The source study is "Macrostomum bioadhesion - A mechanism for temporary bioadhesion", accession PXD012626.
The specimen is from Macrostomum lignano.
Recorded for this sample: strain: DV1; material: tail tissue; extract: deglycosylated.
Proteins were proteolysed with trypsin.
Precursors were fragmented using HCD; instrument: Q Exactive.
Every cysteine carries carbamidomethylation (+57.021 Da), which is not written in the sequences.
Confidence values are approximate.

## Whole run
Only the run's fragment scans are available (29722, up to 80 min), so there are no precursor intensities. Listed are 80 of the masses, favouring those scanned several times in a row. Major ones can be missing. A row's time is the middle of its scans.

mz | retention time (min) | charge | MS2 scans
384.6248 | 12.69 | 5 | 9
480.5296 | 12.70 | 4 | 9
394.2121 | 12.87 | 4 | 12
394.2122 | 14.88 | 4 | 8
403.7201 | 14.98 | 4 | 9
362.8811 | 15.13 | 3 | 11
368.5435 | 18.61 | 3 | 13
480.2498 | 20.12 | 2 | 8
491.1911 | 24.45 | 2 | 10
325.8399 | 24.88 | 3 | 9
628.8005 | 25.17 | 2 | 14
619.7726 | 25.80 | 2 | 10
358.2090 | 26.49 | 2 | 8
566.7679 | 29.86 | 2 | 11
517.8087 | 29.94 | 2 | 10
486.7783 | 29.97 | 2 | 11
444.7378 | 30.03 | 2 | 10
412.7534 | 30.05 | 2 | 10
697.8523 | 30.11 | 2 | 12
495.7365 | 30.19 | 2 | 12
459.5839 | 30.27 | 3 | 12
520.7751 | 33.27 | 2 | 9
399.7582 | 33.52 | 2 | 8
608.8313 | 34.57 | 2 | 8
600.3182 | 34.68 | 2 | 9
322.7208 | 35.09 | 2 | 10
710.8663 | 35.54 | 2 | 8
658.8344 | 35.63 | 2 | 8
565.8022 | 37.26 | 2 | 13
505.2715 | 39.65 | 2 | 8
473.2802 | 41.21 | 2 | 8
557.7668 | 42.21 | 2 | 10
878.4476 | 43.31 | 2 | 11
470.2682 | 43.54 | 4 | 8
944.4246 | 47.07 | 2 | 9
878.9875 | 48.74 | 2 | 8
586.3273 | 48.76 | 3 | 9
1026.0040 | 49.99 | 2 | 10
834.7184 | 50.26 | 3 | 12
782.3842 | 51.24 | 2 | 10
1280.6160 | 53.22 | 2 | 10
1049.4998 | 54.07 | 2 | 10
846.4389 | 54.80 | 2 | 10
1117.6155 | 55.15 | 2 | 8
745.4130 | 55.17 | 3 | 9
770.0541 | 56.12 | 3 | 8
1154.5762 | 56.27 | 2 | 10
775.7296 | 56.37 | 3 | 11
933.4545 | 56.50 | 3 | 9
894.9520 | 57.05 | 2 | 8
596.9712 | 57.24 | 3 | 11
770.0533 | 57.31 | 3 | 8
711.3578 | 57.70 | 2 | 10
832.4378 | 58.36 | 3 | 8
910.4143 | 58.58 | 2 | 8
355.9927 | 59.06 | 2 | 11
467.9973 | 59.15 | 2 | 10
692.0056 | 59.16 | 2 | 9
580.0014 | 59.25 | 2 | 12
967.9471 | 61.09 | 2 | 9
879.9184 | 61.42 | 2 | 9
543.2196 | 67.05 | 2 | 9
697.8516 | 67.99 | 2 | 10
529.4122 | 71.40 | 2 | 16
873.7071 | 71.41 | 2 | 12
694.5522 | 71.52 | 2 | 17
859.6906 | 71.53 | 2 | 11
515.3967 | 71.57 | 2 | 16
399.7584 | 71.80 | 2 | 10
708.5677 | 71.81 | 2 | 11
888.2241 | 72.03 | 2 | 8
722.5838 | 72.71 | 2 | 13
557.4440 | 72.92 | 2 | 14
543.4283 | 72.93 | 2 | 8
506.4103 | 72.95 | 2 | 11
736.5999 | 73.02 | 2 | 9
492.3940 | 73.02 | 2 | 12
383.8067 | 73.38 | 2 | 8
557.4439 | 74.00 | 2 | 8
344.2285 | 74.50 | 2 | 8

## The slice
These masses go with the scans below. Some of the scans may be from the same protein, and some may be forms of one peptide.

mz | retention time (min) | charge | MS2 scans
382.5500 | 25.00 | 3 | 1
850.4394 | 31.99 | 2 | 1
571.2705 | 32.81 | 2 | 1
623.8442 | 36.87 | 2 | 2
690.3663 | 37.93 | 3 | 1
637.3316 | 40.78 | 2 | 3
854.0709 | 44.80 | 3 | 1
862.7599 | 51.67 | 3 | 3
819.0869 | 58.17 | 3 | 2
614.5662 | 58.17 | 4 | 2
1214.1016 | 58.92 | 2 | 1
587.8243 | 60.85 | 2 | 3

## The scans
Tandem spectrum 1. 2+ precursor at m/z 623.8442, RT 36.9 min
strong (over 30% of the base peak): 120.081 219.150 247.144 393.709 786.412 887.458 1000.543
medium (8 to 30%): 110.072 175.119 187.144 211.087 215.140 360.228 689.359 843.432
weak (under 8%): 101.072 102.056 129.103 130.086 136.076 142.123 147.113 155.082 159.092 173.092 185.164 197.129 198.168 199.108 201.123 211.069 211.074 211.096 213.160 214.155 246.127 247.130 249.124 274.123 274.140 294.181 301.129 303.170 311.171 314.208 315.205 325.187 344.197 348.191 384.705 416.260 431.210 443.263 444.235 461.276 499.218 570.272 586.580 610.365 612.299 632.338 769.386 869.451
Fragment matches: 101.072 [imm(Q)], 102.056 [imm(E)], 120.081 [imm(F)], 155.082 [int(PG)], 175.119 [y1], 185.164 [int(VI-CO)], 187.144 [int(IT-CO)], 197.129 [int(IT-H2O)], 199.108 [int(TP)], 213.160 [int(VI)], 215.140 [int(IT)], 219.150 [a2], 247.144 [b2], 314.208 [int(VIT)], 360.228 [b3], 384.705 [y7-H2O²⁺], 393.709 [y7²⁺], 416.260 [y3], 443.263 [b4-H2O], 444.235 [y8²⁺], 461.276 [b4], 499.218 [int(PGSEQ)], 612.299 [int(PGSEQI)], 632.338 [y5], 689.359 [y6], 769.386 [y7-NH3], 786.412 [y7], 869.451 [y8-H2O], 887.458 [y8], 1000.543 [y9]
Top hit: FVITPGSEQIR
Chance of being right: 99%
Source protein: Aconitate hydratase, mitochondrial (A0A1I8GD75)

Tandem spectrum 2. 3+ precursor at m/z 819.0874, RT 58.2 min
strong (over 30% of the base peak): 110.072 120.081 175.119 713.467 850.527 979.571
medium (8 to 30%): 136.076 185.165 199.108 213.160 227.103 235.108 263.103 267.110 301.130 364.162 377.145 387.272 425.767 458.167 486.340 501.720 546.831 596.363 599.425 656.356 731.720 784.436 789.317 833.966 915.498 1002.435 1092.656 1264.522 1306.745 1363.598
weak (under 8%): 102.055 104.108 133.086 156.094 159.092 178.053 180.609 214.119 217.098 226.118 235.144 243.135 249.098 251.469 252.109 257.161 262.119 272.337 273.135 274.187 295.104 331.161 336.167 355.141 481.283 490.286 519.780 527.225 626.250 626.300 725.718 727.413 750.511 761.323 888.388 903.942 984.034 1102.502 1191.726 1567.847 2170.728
Fragment matches: 102.055 [imm(E)], 110.072 [imm(H)], 120.081 [imm(F)], 136.076 [imm(Y)], 175.119 [y1], 185.165 [int(VL-CO)], 199.108 [int(PE-CO)], 213.160 [int(VL)], 214.119 [int(VN)], 227.103 [int(PE)], 235.108 [a2], 243.135 [int(LE)], 249.098 [int(EH-H2O)], 252.109 [int(HN)], 257.161 [y2-NH3], 262.119 [int(NF)], 263.103 [b2], 267.110 [int(EH)], 273.135 [int(HY-CO)], 274.187 [y2], 301.130 [int(HY)], 364.162 [int(PEH)], 377.145 [int(NFD)], 387.272 [y3], 425.767 [y7²⁺], 481.283 [y8-H2O²⁺], 486.340 [y4], 490.286 [y8²⁺], 501.720 [b8²⁺], 527.225 [int(PEHY)], 546.831 [y9²⁺], 596.363 [y10²⁺], 599.425 [y5], 626.250 [b5], 713.467 [y6], 727.413 [y12²⁺], 731.720 [y18³⁺], 761.323 [a6], 784.436 [y13²⁺], 789.317 [b6], 833.966 [y14²⁺], 850.527 [y7], 888.388 [b7], 915.498 [y15²⁺], 979.571 [y8], 984.034 [y16²⁺], 1002.435 [b8], 1092.656 [y9], 1191.726 [y10], 1264.522 [b10], 1306.745 [y11], 1363.598 [b11], 1567.847 [y13]
Top hit: FDPEHYVNFDVLEHNLVLVR
Chance of being right: 99%
Source protein: Aconitate hydratase, mitochondrial (A0A1I8GD75)

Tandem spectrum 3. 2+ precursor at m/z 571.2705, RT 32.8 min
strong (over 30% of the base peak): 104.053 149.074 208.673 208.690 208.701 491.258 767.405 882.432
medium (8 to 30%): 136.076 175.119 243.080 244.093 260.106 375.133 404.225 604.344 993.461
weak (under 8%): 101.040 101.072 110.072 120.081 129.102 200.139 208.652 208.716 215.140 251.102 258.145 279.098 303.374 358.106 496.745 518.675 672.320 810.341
Fragment matches: 101.072 [imm(Q)], 104.053 [imm(M)], 136.076 [imm(Y)], 175.119 [y1], 243.080 [b2-NH3], 244.093 [int(QD)], 251.102 [int(DY-CO)], 260.106 [b2], 279.098 [int(DY)], 358.106 [b3-NH3], 375.133 [b3], 404.225 [y4], 491.258 [y5], 496.745 [y9-H2O²⁺], 604.344 [y6], 767.405 [y7], 882.432 [y8], 993.461 [y9-NH3]
Top hit: MQDYLSATGR
Chance of being right: 99%
Source protein: Aconitate hydratase, mitochondrial (A0A1I8GD75)

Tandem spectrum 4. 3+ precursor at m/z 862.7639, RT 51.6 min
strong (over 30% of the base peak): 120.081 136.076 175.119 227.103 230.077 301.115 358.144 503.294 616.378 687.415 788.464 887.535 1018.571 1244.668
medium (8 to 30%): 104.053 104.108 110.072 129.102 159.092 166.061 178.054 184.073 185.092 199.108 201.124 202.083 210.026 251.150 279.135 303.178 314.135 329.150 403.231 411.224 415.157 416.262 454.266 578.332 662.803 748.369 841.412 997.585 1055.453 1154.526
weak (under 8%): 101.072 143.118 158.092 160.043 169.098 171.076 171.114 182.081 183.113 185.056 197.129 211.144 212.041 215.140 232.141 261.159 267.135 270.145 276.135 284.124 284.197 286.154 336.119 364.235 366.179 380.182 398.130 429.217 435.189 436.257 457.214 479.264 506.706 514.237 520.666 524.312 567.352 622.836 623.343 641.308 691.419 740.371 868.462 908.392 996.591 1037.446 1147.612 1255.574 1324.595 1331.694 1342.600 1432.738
Fragment matches: 104.053 [imm(M)], 110.072 [imm(H)], 120.081 [imm(F)], 158.092 [y1-NH3], 169.098 [int(PA)], 175.119 [y1], 183.113 [int(VT-H2O)], 185.092 [int(SP)], 199.108 [int(PE-CO)], 201.124 [int(VT)], 202.083 [a2], 227.103 [int(PE)], 230.077 [b2], 232.141 [y2], 270.145 [int(PAT)], 286.154 [y3-NH3], 301.115 [b3], 303.178 [y3], 314.135 [int(SPE)], 358.144 [int(PEM)], 398.130 [b4-NH3], 415.157 [b4], 416.262 [y4], 457.214 [int(PEMV)], 503.294 [y5], 616.378 [y6], 622.836 [y12²⁺], 623.343 [y12²⁺ iso1], 641.308 [int(PATHSF)], 662.803 [b13-H2O²⁺], 687.415 [y7], 788.464 [y8], 887.535 [y9], 908.392 [b9], 1018.571 [y10], 1037.446 [b10-H2O], 1055.453 [b10], 1147.612 [y11], 1154.526 [b11], 1244.668 [y12], 1255.574 [b12], 1324.595 [b13-H2O], 1331.694 [y13], 1342.600 [b13], 1432.738 [y14]
Top hit: NDANPATHSFVTSPEMVTALSLAGR
Chance of being right: 99%
Source protein: Aconitate hydratase, mitochondrial (A0A1I8GD75)

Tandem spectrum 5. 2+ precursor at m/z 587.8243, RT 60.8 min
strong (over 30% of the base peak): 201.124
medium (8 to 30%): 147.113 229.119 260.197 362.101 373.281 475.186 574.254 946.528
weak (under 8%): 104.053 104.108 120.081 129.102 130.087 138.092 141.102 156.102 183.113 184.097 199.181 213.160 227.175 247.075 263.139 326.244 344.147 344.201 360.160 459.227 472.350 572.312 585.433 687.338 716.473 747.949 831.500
Fragment matches: 104.053 [imm(M)], 129.102 [y1-H2O], 130.087 [y1-NH3], 147.113 [y1], 199.181 [int(LI-CO)], 201.124 [a2], 213.160 [int(LV)], 227.175 [int(LI)], 229.119 [b2], 247.075 [int(DM)], 260.197 [y2], 326.244 [int(LVL)], 344.147 [b3], 344.201 [int(MLV)], 360.160 [int(DML)], 362.101 [int(DDM)], 373.281 [y3], 459.227 [int(DMLV)], 472.350 [y4], 475.186 [int(LDDM)], 585.433 [y5], 716.473 [y6], 831.500 [y7], 946.528 [y8]
Top hit: DLDDMLVLIK
Chance of being right: 99%
Source protein: Aconitate hydratase, mitochondrial (A0A1I8GD75)

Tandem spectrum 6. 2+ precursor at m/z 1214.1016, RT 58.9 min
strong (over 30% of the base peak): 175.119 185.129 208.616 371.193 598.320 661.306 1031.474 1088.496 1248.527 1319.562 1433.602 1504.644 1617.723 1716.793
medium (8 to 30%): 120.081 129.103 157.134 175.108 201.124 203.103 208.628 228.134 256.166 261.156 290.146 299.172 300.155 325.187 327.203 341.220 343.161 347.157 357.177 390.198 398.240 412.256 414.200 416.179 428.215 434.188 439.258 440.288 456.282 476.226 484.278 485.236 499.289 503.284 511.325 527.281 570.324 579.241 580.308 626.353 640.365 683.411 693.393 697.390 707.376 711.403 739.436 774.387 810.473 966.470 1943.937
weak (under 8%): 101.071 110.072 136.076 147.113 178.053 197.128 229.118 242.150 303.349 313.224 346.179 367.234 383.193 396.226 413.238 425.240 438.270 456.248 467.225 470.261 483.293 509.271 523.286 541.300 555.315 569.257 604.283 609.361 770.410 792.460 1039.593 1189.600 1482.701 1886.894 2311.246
Fragment matches: 101.071 [imm(Q)], 157.134 [a2], 175.119 [y1], 185.129 [b2], 201.124 [int(DI-CO)], 228.134 [int(IGG)], 229.118 [int(DI)], 256.166 [b3], 290.146 [y2], 299.172 [int(LAN)], 300.155 [int(LAD)], 327.203 [int(GGIV)], 341.220 [int(IGGI)], 343.161 [int(DIGG)], 357.177 [int(ADIG)], 371.193 [b4], 398.240 [int(VLAN)], 413.238 [int(LADI)], 456.282 [a5], 476.226 [y3], 484.278 [b5], 523.286 [b6-H2O], 541.300 [b6], 570.324 [a7], 580.308 [b7-H2O], 598.320 [b7], 604.283 [y4], 661.306 [y5], 683.411 [a8], 693.393 [b8-H2O], 711.403 [b8], 774.387 [y6], 792.460 [b9-H2O], 810.473 [b9], 1031.474 [y8], 1088.496 [y9], 1248.527 [y10], 1319.562 [y11], 1433.602 [y12], 1504.644 [y13], 1617.723 [y14], 1716.793 [y15], 1886.894 [y17], 1943.937 [y18]
Top hit: ALADIGGIVLANACGPCIGQWDR
Chance of being right: 99%
Source protein: Aconitate hydratase, mitochondrial (A0A1I8GD75)

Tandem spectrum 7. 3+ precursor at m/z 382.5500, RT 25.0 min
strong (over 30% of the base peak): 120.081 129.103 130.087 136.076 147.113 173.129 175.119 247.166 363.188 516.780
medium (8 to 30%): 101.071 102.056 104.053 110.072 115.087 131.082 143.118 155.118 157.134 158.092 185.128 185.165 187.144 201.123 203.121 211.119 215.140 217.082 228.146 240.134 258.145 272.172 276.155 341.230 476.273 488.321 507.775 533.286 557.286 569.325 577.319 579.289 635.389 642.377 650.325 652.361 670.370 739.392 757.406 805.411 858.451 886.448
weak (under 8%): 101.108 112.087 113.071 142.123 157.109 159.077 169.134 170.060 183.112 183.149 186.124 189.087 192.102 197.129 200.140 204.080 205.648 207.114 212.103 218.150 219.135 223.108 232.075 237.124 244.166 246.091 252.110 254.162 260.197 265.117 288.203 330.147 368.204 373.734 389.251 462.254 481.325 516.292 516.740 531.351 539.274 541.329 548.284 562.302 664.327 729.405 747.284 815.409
Fragment matches: 101.108 [imm(K)], 102.056 [imm(E)], 104.053 [imm(M)], 112.087 [imm(R-NH3)], 129.103 [y1-H2O], 130.087 [y1-NH3], 147.113 [y1], 157.134 [a2], 185.128 [b2], 258.145 [y2-H2O], 276.155 [y2], 330.147 [int(PMT)], 341.230 [b3], 363.188 [y3], 476.273 [y4], 507.775 [y9-H2O²⁺], 516.780 [y9²⁺], 541.329 [a5], 569.325 [b5], 577.319 [y5], 642.377 [a6], 652.361 [b6-H2O], 670.370 [b6], 805.411 [y7]
Top hit: LARPMTLSEK
Chance of being right: 99%
Source protein: Aconitate hydratase, mitochondrial (A0A1I8GD75)

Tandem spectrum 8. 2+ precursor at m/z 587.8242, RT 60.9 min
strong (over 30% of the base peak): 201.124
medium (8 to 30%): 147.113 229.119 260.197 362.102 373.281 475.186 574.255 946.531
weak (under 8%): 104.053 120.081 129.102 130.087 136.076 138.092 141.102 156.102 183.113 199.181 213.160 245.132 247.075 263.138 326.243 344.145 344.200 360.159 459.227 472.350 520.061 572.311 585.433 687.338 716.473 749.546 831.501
Same precursor as scan 5 and at about the same time. The peaks in common include scan 5's y1, y2, y3, y4, y5, y6, y7 and y8.
Fragment matches: 104.053 [imm(M)], 129.102 [y1-H2O], 130.087 [y1-NH3], 147.113 [y1], 201.124 [a2], 213.160 [int(LV)], 229.119 [b2], 245.132 [int(ML)], 247.075 [int(DM)], 260.197 [y2], 326.243 [int(LVL)], 344.145 [b3], 344.200 [int(MLV)], 360.159 [int(DML)], 362.102 [int(DDM)], 373.281 [y3], 459.227 [int(DMLV)], 472.350 [y4], 475.186 [int(LDDM)], 585.433 [y5], 716.473 [y6], 831.501 [y7], 946.531 [y8]
Top hit: DLDDMLVLIK
Chance of being right: 99%
Source protein: Aconitate hydratase, mitochondrial (A0A1I8GD75)

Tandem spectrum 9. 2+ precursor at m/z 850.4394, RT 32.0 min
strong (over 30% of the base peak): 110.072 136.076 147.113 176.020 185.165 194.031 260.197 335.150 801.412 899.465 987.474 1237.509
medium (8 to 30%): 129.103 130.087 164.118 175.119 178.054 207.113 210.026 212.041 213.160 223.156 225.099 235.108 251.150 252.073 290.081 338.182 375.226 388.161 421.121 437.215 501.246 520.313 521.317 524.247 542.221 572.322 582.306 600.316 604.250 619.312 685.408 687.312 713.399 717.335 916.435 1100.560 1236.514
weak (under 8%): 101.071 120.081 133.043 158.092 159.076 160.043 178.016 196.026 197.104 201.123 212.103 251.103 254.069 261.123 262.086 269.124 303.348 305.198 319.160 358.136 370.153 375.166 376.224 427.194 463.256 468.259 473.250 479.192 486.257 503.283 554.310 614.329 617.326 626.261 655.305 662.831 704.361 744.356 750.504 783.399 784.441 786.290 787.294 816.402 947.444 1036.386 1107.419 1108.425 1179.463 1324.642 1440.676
Fragment matches: 101.071 [imm(Q)], 110.072 [imm(H)], 129.103 [y1-H2O], 130.087 [y1-NH3], 136.076 [imm(Y)], 147.113 [y1], 185.165 [a2], 197.104 [int(SH-CO)], 213.160 [b2], 223.156 [int(HL-CO)], 225.099 [int(SH)], 251.103 [int(YS)], 251.150 [int(HL)], 260.197 [y2], 338.182 [int(SHL)], 358.136 [int(NQD)], 370.153 [int(YSH-H2O)], 375.226 [y3], 376.224 [b3], 388.161 [int(YSH)], 427.194 [int(PSNQ)], 437.215 [int(HLAD)], 463.256 [b4], 486.257 [y4-NH3], 501.246 [int(LYSH)], 503.283 [y4], 542.221 [int(PSNQD)], 572.322 [a5], 582.306 [b5-H2O], 600.316 [b5], 617.326 [y5], 619.312 [y11²⁺], 655.305 [int(PSNQDI)], 662.831 [y12²⁺], 685.408 [a6], 704.361 [y6], 713.399 [b6], 744.356 [y13²⁺], 783.399 [y7-H2O], 784.441 [b7], 801.412 [y7], 899.465 [b8], 916.435 [y8], 987.474 [y9], 1100.560 [y10], 1324.642 [y12], 1440.676 [b13]
Top hit: VLYSHLADPSNQDIK
Chance of being right: 99%
Source protein: Aconitate hydratase, mitochondrial (A0A1I8GD75)

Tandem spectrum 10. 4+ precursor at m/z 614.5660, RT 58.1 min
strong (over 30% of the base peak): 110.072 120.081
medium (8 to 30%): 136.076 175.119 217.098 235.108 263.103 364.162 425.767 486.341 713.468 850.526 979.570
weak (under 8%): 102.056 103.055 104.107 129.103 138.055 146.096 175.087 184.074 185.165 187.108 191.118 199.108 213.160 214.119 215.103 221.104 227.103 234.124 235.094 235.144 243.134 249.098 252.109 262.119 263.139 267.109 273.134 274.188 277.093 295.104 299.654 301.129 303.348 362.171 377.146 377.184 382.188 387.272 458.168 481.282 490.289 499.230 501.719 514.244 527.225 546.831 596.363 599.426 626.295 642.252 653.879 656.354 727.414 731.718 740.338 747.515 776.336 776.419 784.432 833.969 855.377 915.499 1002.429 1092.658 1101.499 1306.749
Same neutral mass as scan 2, at another charge and at about the same time. Shared peaks include that scan's y9²⁺, y10²⁺, y11, y12²⁺, y13²⁺, y14²⁺, y15²⁺ and y18³⁺.
Fragment matches: 102.056 [imm(E)], 110.072 [imm(H)], 120.081 [imm(F)], 136.076 [imm(Y)], 175.119 [y1], 185.165 [int(VL-CO)], 187.108 [int(DV-CO)], 199.108 [int(PE-CO)], 213.160 [int(VL)], 214.119 [int(VN)], 215.103 [int(DV)], 227.103 [int(PE)], 234.124 [int(NF-CO)], 235.108 [a2], 235.144 [int(YV-CO)], 243.134 [int(LE)], 249.098 [int(EH-H2O)], 252.109 [int(HN)], 262.119 [int(NF)], 263.103 [b2], 263.139 [int(YV)], 267.109 [int(EH)], 273.134 [int(HY-CO)], 274.188 [y2], 301.129 [int(HY)], 362.171 [int(FDV)], 364.162 [int(PEH)], 377.146 [int(NFD)], 377.184 [int(YVN)], 387.272 [y3], 425.767 [y7²⁺], 481.282 [y8-H2O²⁺], 486.341 [y4], 490.289 [y8²⁺], 501.719 [b8²⁺], 514.244 [int(HYVN)], 527.225 [int(PEHY)], 546.831 [y9²⁺], 596.363 [y10²⁺], 599.426 [y5], 626.295 [int(PEHYV)], 653.879 [y11²⁺], 656.354 [y16³⁺], 713.468 [y6], 727.414 [y12²⁺], 731.718 [y18³⁺], 740.338 [int(PEHYVN)], 784.432 [y13²⁺], 833.969 [y14²⁺], 850.526 [y7], 915.499 [y15²⁺], 979.570 [y8], 1002.429 [b8], 1092.658 [y9], 1306.749 [y11]
Top hit: FDPEHYVNFDVLEHNLVLVR
Chance of being right: 99%
Source protein: Aconitate hydratase, mitochondrial (A0A1I8GD75)

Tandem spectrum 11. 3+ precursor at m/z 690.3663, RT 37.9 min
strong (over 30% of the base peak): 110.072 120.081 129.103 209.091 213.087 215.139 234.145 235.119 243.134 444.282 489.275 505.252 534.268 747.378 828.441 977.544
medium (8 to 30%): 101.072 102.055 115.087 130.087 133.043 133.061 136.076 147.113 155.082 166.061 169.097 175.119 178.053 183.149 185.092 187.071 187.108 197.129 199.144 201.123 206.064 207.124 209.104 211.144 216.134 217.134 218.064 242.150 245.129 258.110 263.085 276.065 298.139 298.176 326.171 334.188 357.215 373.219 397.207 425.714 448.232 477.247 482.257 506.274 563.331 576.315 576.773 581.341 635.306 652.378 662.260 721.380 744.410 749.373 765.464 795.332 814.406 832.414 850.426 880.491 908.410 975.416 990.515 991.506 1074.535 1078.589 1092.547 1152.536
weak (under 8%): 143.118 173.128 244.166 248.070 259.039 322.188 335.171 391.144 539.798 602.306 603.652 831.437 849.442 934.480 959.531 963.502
Fragment matches: 102.055 [imm(E)], 110.072 [imm(H)], 120.081 [imm(F)], 129.103 [y1-H2O], 130.087 [y1-NH3], 147.113 [y1], 215.139 [a2], 216.134 [y2-H2O], 234.145 [y2], 243.134 [b2], 298.176 [int(PIS)], 322.188 [int(LAH)], 326.171 [int(PDL)], 334.188 [int(PHV)], 397.207 [int(PDLA)], 444.282 [y4], 448.232 [int(PHVN)], 477.247 [b4], 489.275 [y9²⁺], 505.252 [int(PHVNG)], 534.268 [int(PDLAH)], 539.798 [y10²⁺], 563.331 [y5-H2O], 576.315 [b5], 581.341 [y5], 602.306 [int(PHVNGP)], 652.378 [y6], 747.378 [b7], 765.464 [y7], 880.491 [y8], 959.531 [y9-H2O], 963.502 [a9], 977.544 [y9], 991.506 [b9], 1074.535 [b10-H2O], 1078.589 [y10], 1092.547 [b10]
Top hit: LEPHVNGPFTPDLAHPISK
Chance of being right: 99%
Source protein: Aconitate hydratase, mitochondrial (A0A1I8GD75)

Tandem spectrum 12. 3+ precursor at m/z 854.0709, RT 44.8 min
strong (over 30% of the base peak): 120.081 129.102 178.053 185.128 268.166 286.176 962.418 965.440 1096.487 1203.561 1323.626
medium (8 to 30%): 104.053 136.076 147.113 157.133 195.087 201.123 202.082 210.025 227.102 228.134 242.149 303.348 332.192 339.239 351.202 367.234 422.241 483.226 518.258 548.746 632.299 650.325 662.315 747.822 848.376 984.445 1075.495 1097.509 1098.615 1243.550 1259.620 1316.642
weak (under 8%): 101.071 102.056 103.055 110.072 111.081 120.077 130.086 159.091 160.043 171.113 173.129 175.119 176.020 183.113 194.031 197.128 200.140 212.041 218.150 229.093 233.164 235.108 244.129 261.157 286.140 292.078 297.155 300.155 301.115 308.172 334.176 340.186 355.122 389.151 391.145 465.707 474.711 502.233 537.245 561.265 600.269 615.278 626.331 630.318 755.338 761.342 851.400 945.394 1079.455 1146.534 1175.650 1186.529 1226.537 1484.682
Fragment matches: 102.056 [imm(E)], 104.053 [imm(M)], 110.072 [imm(H)], 120.081 [imm(F)], 129.102 [y1-H2O], 130.086 [y1-NH3], 147.113 [y1], 157.133 [int(AI-CO)], 171.113 [int(IG)], 173.129 [int(IS-CO)], 183.113 [int(IS-H2O)], 185.128 [int(AI)], 195.087 [b2], 200.140 [int(NI-CO)], 201.123 [int(IS)], 202.082 [int(SN)], 228.134 [int(NI)], 229.093 [int(NN)], 242.149 [int(IGA)], 244.129 [y2-NH3], 261.157 [y2], 301.115 [int(ENG)], 308.172 [b3], 332.192 [y3], 474.711 [b9-NH3²⁺], 483.226 [b9²⁺], 518.258 [y5], 537.245 [b5], 548.746 [b10²⁺], 615.278 [y6-NH3], 632.299 [y6], 650.325 [b6], 761.342 [y7], 848.376 [y8], 851.400 [b8], 945.394 [y9-NH3], 962.418 [y9], 965.440 [b9], 1075.495 [y10], 1079.455 [b10-NH3], 1096.487 [b10], 1146.534 [y11], 1186.529 [y12-NH3], 1203.561 [y12], 1226.537 [b11-NH3], 1243.550 [b11], 1316.642 [y13], 1484.682 [b14]
Top hit: GHLDNISNNMFIGAINSENGEANK selected as M+1
Chance of being right: 99%
Source protein: Aconitate hydratase, mitochondrial (A0A1I8GD75)

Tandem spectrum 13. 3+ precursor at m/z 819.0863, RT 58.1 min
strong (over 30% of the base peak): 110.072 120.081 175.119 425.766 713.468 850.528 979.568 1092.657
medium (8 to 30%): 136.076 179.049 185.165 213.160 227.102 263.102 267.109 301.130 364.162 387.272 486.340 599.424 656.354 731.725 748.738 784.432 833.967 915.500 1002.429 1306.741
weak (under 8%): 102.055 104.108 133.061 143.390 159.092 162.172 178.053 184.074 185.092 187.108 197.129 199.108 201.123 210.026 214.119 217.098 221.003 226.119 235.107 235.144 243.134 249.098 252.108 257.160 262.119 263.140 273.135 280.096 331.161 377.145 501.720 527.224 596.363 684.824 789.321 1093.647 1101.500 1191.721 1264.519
Same neutral mass as scan 10, in a different charge state and at about the same time. Shared peaks include that scan's y8, y9, y10²⁺, y11, y13²⁺, y14²⁺, y15²⁺ and y18³⁺.
Fragment matches: 102.055 [imm(E)], 110.072 [imm(H)], 120.081 [imm(F)], 136.076 [imm(Y)], 175.119 [y1], 185.165 [int(VL-CO)], 199.108 [int(PE-CO)], 213.160 [int(VL)], 214.119 [int(VN)], 227.102 [int(PE)], 235.107 [a2], 235.144 [int(YV-CO)], 243.134 [int(LE)], 249.098 [int(EH-H2O)], 252.108 [int(HN)], 257.160 [y2-NH3], 262.119 [int(NF)], 263.102 [b2], 263.140 [int(YV)], 267.109 [int(EH)], 273.135 [int(HY-CO)], 301.130 [int(HY)], 364.162 [int(PEH)], 377.145 [int(NFD)], 387.272 [y3], 425.766 [y7²⁺], 486.340 [y4], 501.720 [b8²⁺], 527.224 [int(PEHY)], 596.363 [y10²⁺], 599.424 [y5], 713.468 [y6], 731.725 [y18³⁺], 784.432 [y13²⁺], 789.321 [b6], 833.967 [y14²⁺], 850.528 [y7], 915.500 [y15²⁺], 979.568 [y8], 1002.429 [b8], 1092.657 [y9], 1191.721 [y10], 1264.519 [b10], 1306.741 [y11]
Top hit: FDPEHYVNFDVLEHNLVLVR
Chance of being right: 99%
Source protein: Aconitate hydratase, mitochondrial (A0A1I8GD75)

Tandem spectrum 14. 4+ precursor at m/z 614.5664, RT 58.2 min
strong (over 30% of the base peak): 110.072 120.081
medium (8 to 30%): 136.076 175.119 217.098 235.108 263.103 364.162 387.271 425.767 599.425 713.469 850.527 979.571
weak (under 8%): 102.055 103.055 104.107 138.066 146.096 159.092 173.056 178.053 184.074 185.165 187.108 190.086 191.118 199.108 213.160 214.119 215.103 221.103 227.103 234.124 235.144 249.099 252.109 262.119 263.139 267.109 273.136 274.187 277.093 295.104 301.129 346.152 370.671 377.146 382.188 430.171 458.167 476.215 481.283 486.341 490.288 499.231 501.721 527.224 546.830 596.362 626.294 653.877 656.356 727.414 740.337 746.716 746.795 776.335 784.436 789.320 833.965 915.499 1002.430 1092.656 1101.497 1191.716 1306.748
The same neutral mass as scan 13, in a different charge state and at about the same time. The peaks in common include that scan's y8, y9, y10, y10²⁺, y11, y13²⁺, y14²⁺ and y15²⁺.
Fragment matches: 102.055 [imm(E)], 110.072 [imm(H)], 120.081 [imm(F)], 136.076 [imm(Y)], 175.119 [y1], 185.165 [int(VL-CO)], 187.108 [int(DV-CO)], 199.108 [int(PE-CO)], 213.160 [int(VL)], 214.119 [int(VN)], 215.103 [int(DV)], 227.103 [int(PE)], 234.124 [int(NF-CO)], 235.108 [a2], 235.144 [int(YV-CO)], 249.099 [int(EH-H2O)], 252.109 [int(HN)], 262.119 [int(NF)], 263.103 [b2], 263.139 [int(YV)], 267.109 [int(EH)], 273.136 [int(HY-CO)], 274.187 [y2], 301.129 [int(HY)], 346.152 [int(PEH-H2O)], 364.162 [int(PEH)], 377.146 [int(NFD)], 387.271 [y3], 425.767 [y7²⁺], 430.171 [int(EHY)], 476.215 [int(VNFD)], 481.283 [y8-H2O²⁺], 486.341 [y4], 490.288 [y8²⁺], 501.721 [b8²⁺], 527.224 [int(PEHY)], 546.830 [y9²⁺], 596.362 [y10²⁺], 599.425 [y5], 626.294 [int(PEHYV)], 653.877 [y11²⁺], 656.356 [y16³⁺], 713.469 [y6], 727.414 [y12²⁺], 740.337 [int(PEHYVN)], 784.436 [y13²⁺], 789.320 [b6], 833.965 [y14²⁺], 850.527 [y7], 915.499 [y15²⁺], 979.571 [y8], 1002.430 [b8], 1092.656 [y9], 1191.716 [y10], 1306.748 [y11]
Top hit: FDPEHYVNFDVLEHNLVLVR
Chance of being right: 99%
Source protein: Aconitate hydratase, mitochondrial (A0A1I8GD75)

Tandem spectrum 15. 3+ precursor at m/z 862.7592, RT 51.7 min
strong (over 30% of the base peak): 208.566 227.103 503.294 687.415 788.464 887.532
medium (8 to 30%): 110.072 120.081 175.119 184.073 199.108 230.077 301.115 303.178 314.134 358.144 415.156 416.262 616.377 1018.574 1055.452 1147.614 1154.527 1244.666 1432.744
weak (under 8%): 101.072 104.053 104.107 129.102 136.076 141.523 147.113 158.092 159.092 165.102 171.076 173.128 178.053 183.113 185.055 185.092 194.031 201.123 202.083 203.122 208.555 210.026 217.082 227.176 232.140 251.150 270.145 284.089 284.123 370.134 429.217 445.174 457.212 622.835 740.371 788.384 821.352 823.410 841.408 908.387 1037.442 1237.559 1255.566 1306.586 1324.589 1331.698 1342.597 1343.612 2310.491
Same precursor as scan 4 and at about the same time. Recurring here: that scan's y8, y9, y10, y11, y12, y12²⁺, y13 and y14.
Fragment matches: 104.053 [imm(M)], 110.072 [imm(H)], 120.081 [imm(F)], 158.092 [y1-NH3], 173.128 [int(VT-CO)], 175.119 [y1], 183.113 [int(VT-H2O)], 185.092 [int(SP)], 199.108 [int(PE-CO)], 201.123 [int(VT)], 202.083 [a2], 227.103 [int(PE)], 230.077 [b2], 232.140 [y2], 270.145 [int(PAT)], 284.089 [b3-NH3], 301.115 [b3], 303.178 [y3], 314.134 [int(SPE)], 358.144 [int(PEM)], 415.156 [b4], 416.262 [y4], 445.174 [int(SPEM)], 457.212 [int(PEMV)], 503.294 [y5], 616.377 [y6], 622.835 [y12²⁺], 687.415 [y7], 788.464 [y8], 821.352 [b8], 887.532 [y9], 908.387 [b9], 1018.574 [y10], 1037.442 [b10-H2O], 1055.452 [b10], 1147.614 [y11], 1154.527 [b11], 1237.559 [b12-H2O], 1244.666 [y12], 1255.566 [b12], 1324.589 [b13-H2O], 1331.698 [y13], 1342.597 [b13], 1432.744 [y14]
Top hit: NDANPATHSFVTSPEMVTALSLAGR
Chance of being right: 99%
Source protein: Aconitate hydratase, mitochondrial (A0A1I8GD75)

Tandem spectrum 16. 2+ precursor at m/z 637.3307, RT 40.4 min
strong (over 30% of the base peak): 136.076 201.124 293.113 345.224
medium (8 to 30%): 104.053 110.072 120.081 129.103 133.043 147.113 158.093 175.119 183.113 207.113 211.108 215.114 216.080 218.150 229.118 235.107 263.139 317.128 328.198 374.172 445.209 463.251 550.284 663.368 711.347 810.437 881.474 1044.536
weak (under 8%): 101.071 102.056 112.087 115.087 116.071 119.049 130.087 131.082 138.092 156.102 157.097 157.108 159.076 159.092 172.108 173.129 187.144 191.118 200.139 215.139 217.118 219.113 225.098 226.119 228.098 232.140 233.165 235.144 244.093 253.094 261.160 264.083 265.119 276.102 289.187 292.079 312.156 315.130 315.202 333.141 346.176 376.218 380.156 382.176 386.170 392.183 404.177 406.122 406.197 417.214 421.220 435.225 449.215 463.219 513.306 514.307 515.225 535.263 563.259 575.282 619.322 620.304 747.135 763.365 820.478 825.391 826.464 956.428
Fragment matches: 102.056 [a1], 120.081 [imm(F)], 129.103 [y1-H2O], 130.087 [y1-NH3], 131.082 [int(SA-CO)], 136.076 [imm(Y)], 147.113 [y1], 159.076 [int(SA)], 191.118 [int(AF-CO)], 200.139 [y2-H2O], 201.124 [a2], 207.113 [int(YA-CO)], 211.108 [b2-H2O], 218.150 [y2], 219.113 [int(AF)], 229.118 [b2], 233.165 [int(FL-CO)], 235.107 [int(YA)], 235.144 [int(VY-CO)], 261.160 [int(FL)], 263.139 [int(VY)], 289.187 [y3], 333.141 [int(SSSA)], 374.172 [b3-H2O], 376.218 [y4], 382.176 [int(YAF)], 392.183 [b3], 435.225 [a4], 445.209 [b4-H2O], 463.219 [b4], 463.251 [y5], 550.284 [y6], 663.368 [y7], 810.437 [y8], 881.474 [y9], 1044.536 [y10]
Top hit: EVYAFLSSSAAK selected as M+1
Chance of being right: 99%
Source protein: Aconitate hydratase, mitochondrial (A0A1I8GD75)

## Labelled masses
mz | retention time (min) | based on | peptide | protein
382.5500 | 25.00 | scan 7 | LARPMTLSEK | Aconitate hydratase, mitochondrial (A0A1I8GD75)
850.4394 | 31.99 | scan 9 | VLYSHLADPSNQDIK | Aconitate hydratase, mitochondrial (A0A1I8GD75)
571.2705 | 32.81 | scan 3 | MQDYLSATGR | Aconitate hydratase, mitochondrial (A0A1I8GD75)
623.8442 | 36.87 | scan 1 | FVITPGSEQIR | Aconitate hydratase, mitochondrial (A0A1I8GD75)
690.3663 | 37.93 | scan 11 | LEPHVNGPFTPDLAHPISK | Aconitate hydratase, mitochondrial (A0A1I8GD75)
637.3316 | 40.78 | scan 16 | EVYAFLSSSAAK selected as M+1 | Aconitate hydratase, mitochondrial (A0A1I8GD75)
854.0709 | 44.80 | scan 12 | GHLDNISNNMFIGAINSENGEANK selected as M+1 | Aconitate hydratase, mitochondrial (A0A1I8GD75)
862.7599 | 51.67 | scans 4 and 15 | NDANPATHSFVTSPEMVTALSLAGR | Aconitate hydratase, mitochondrial (A0A1I8GD75)
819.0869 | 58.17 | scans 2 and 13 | FDPEHYVNFDVLEHNLVLVR | Aconitate hydratase, mitochondrial (A0A1I8GD75)
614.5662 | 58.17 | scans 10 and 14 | FDPEHYVNFDVLEHNLVLVR | Aconitate hydratase, mitochondrial (A0A1I8GD75)
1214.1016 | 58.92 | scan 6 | ALADIGGIVLANACGPCIGQWDR | Aconitate hydratase, mitochondrial (A0A1I8GD75)
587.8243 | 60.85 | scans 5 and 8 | DLDDMLVLIK | Aconitate hydratase, mitochondrial (A0A1I8GD75)

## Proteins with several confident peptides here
- Scans 1, 2, 3, 4, 5, 6, 7, 8, 9, 10, 11, 12, 13, 14, 15 and 16: 11 peptides of Aconitate hydratase, mitochondrial (A0A1I8GD75). These scans cover residues 54-73, 76-100, 166-177, 320-329, 363-381, 432-442, 453-475, 498-522, 596-605 and 626-649 of its 800 residues.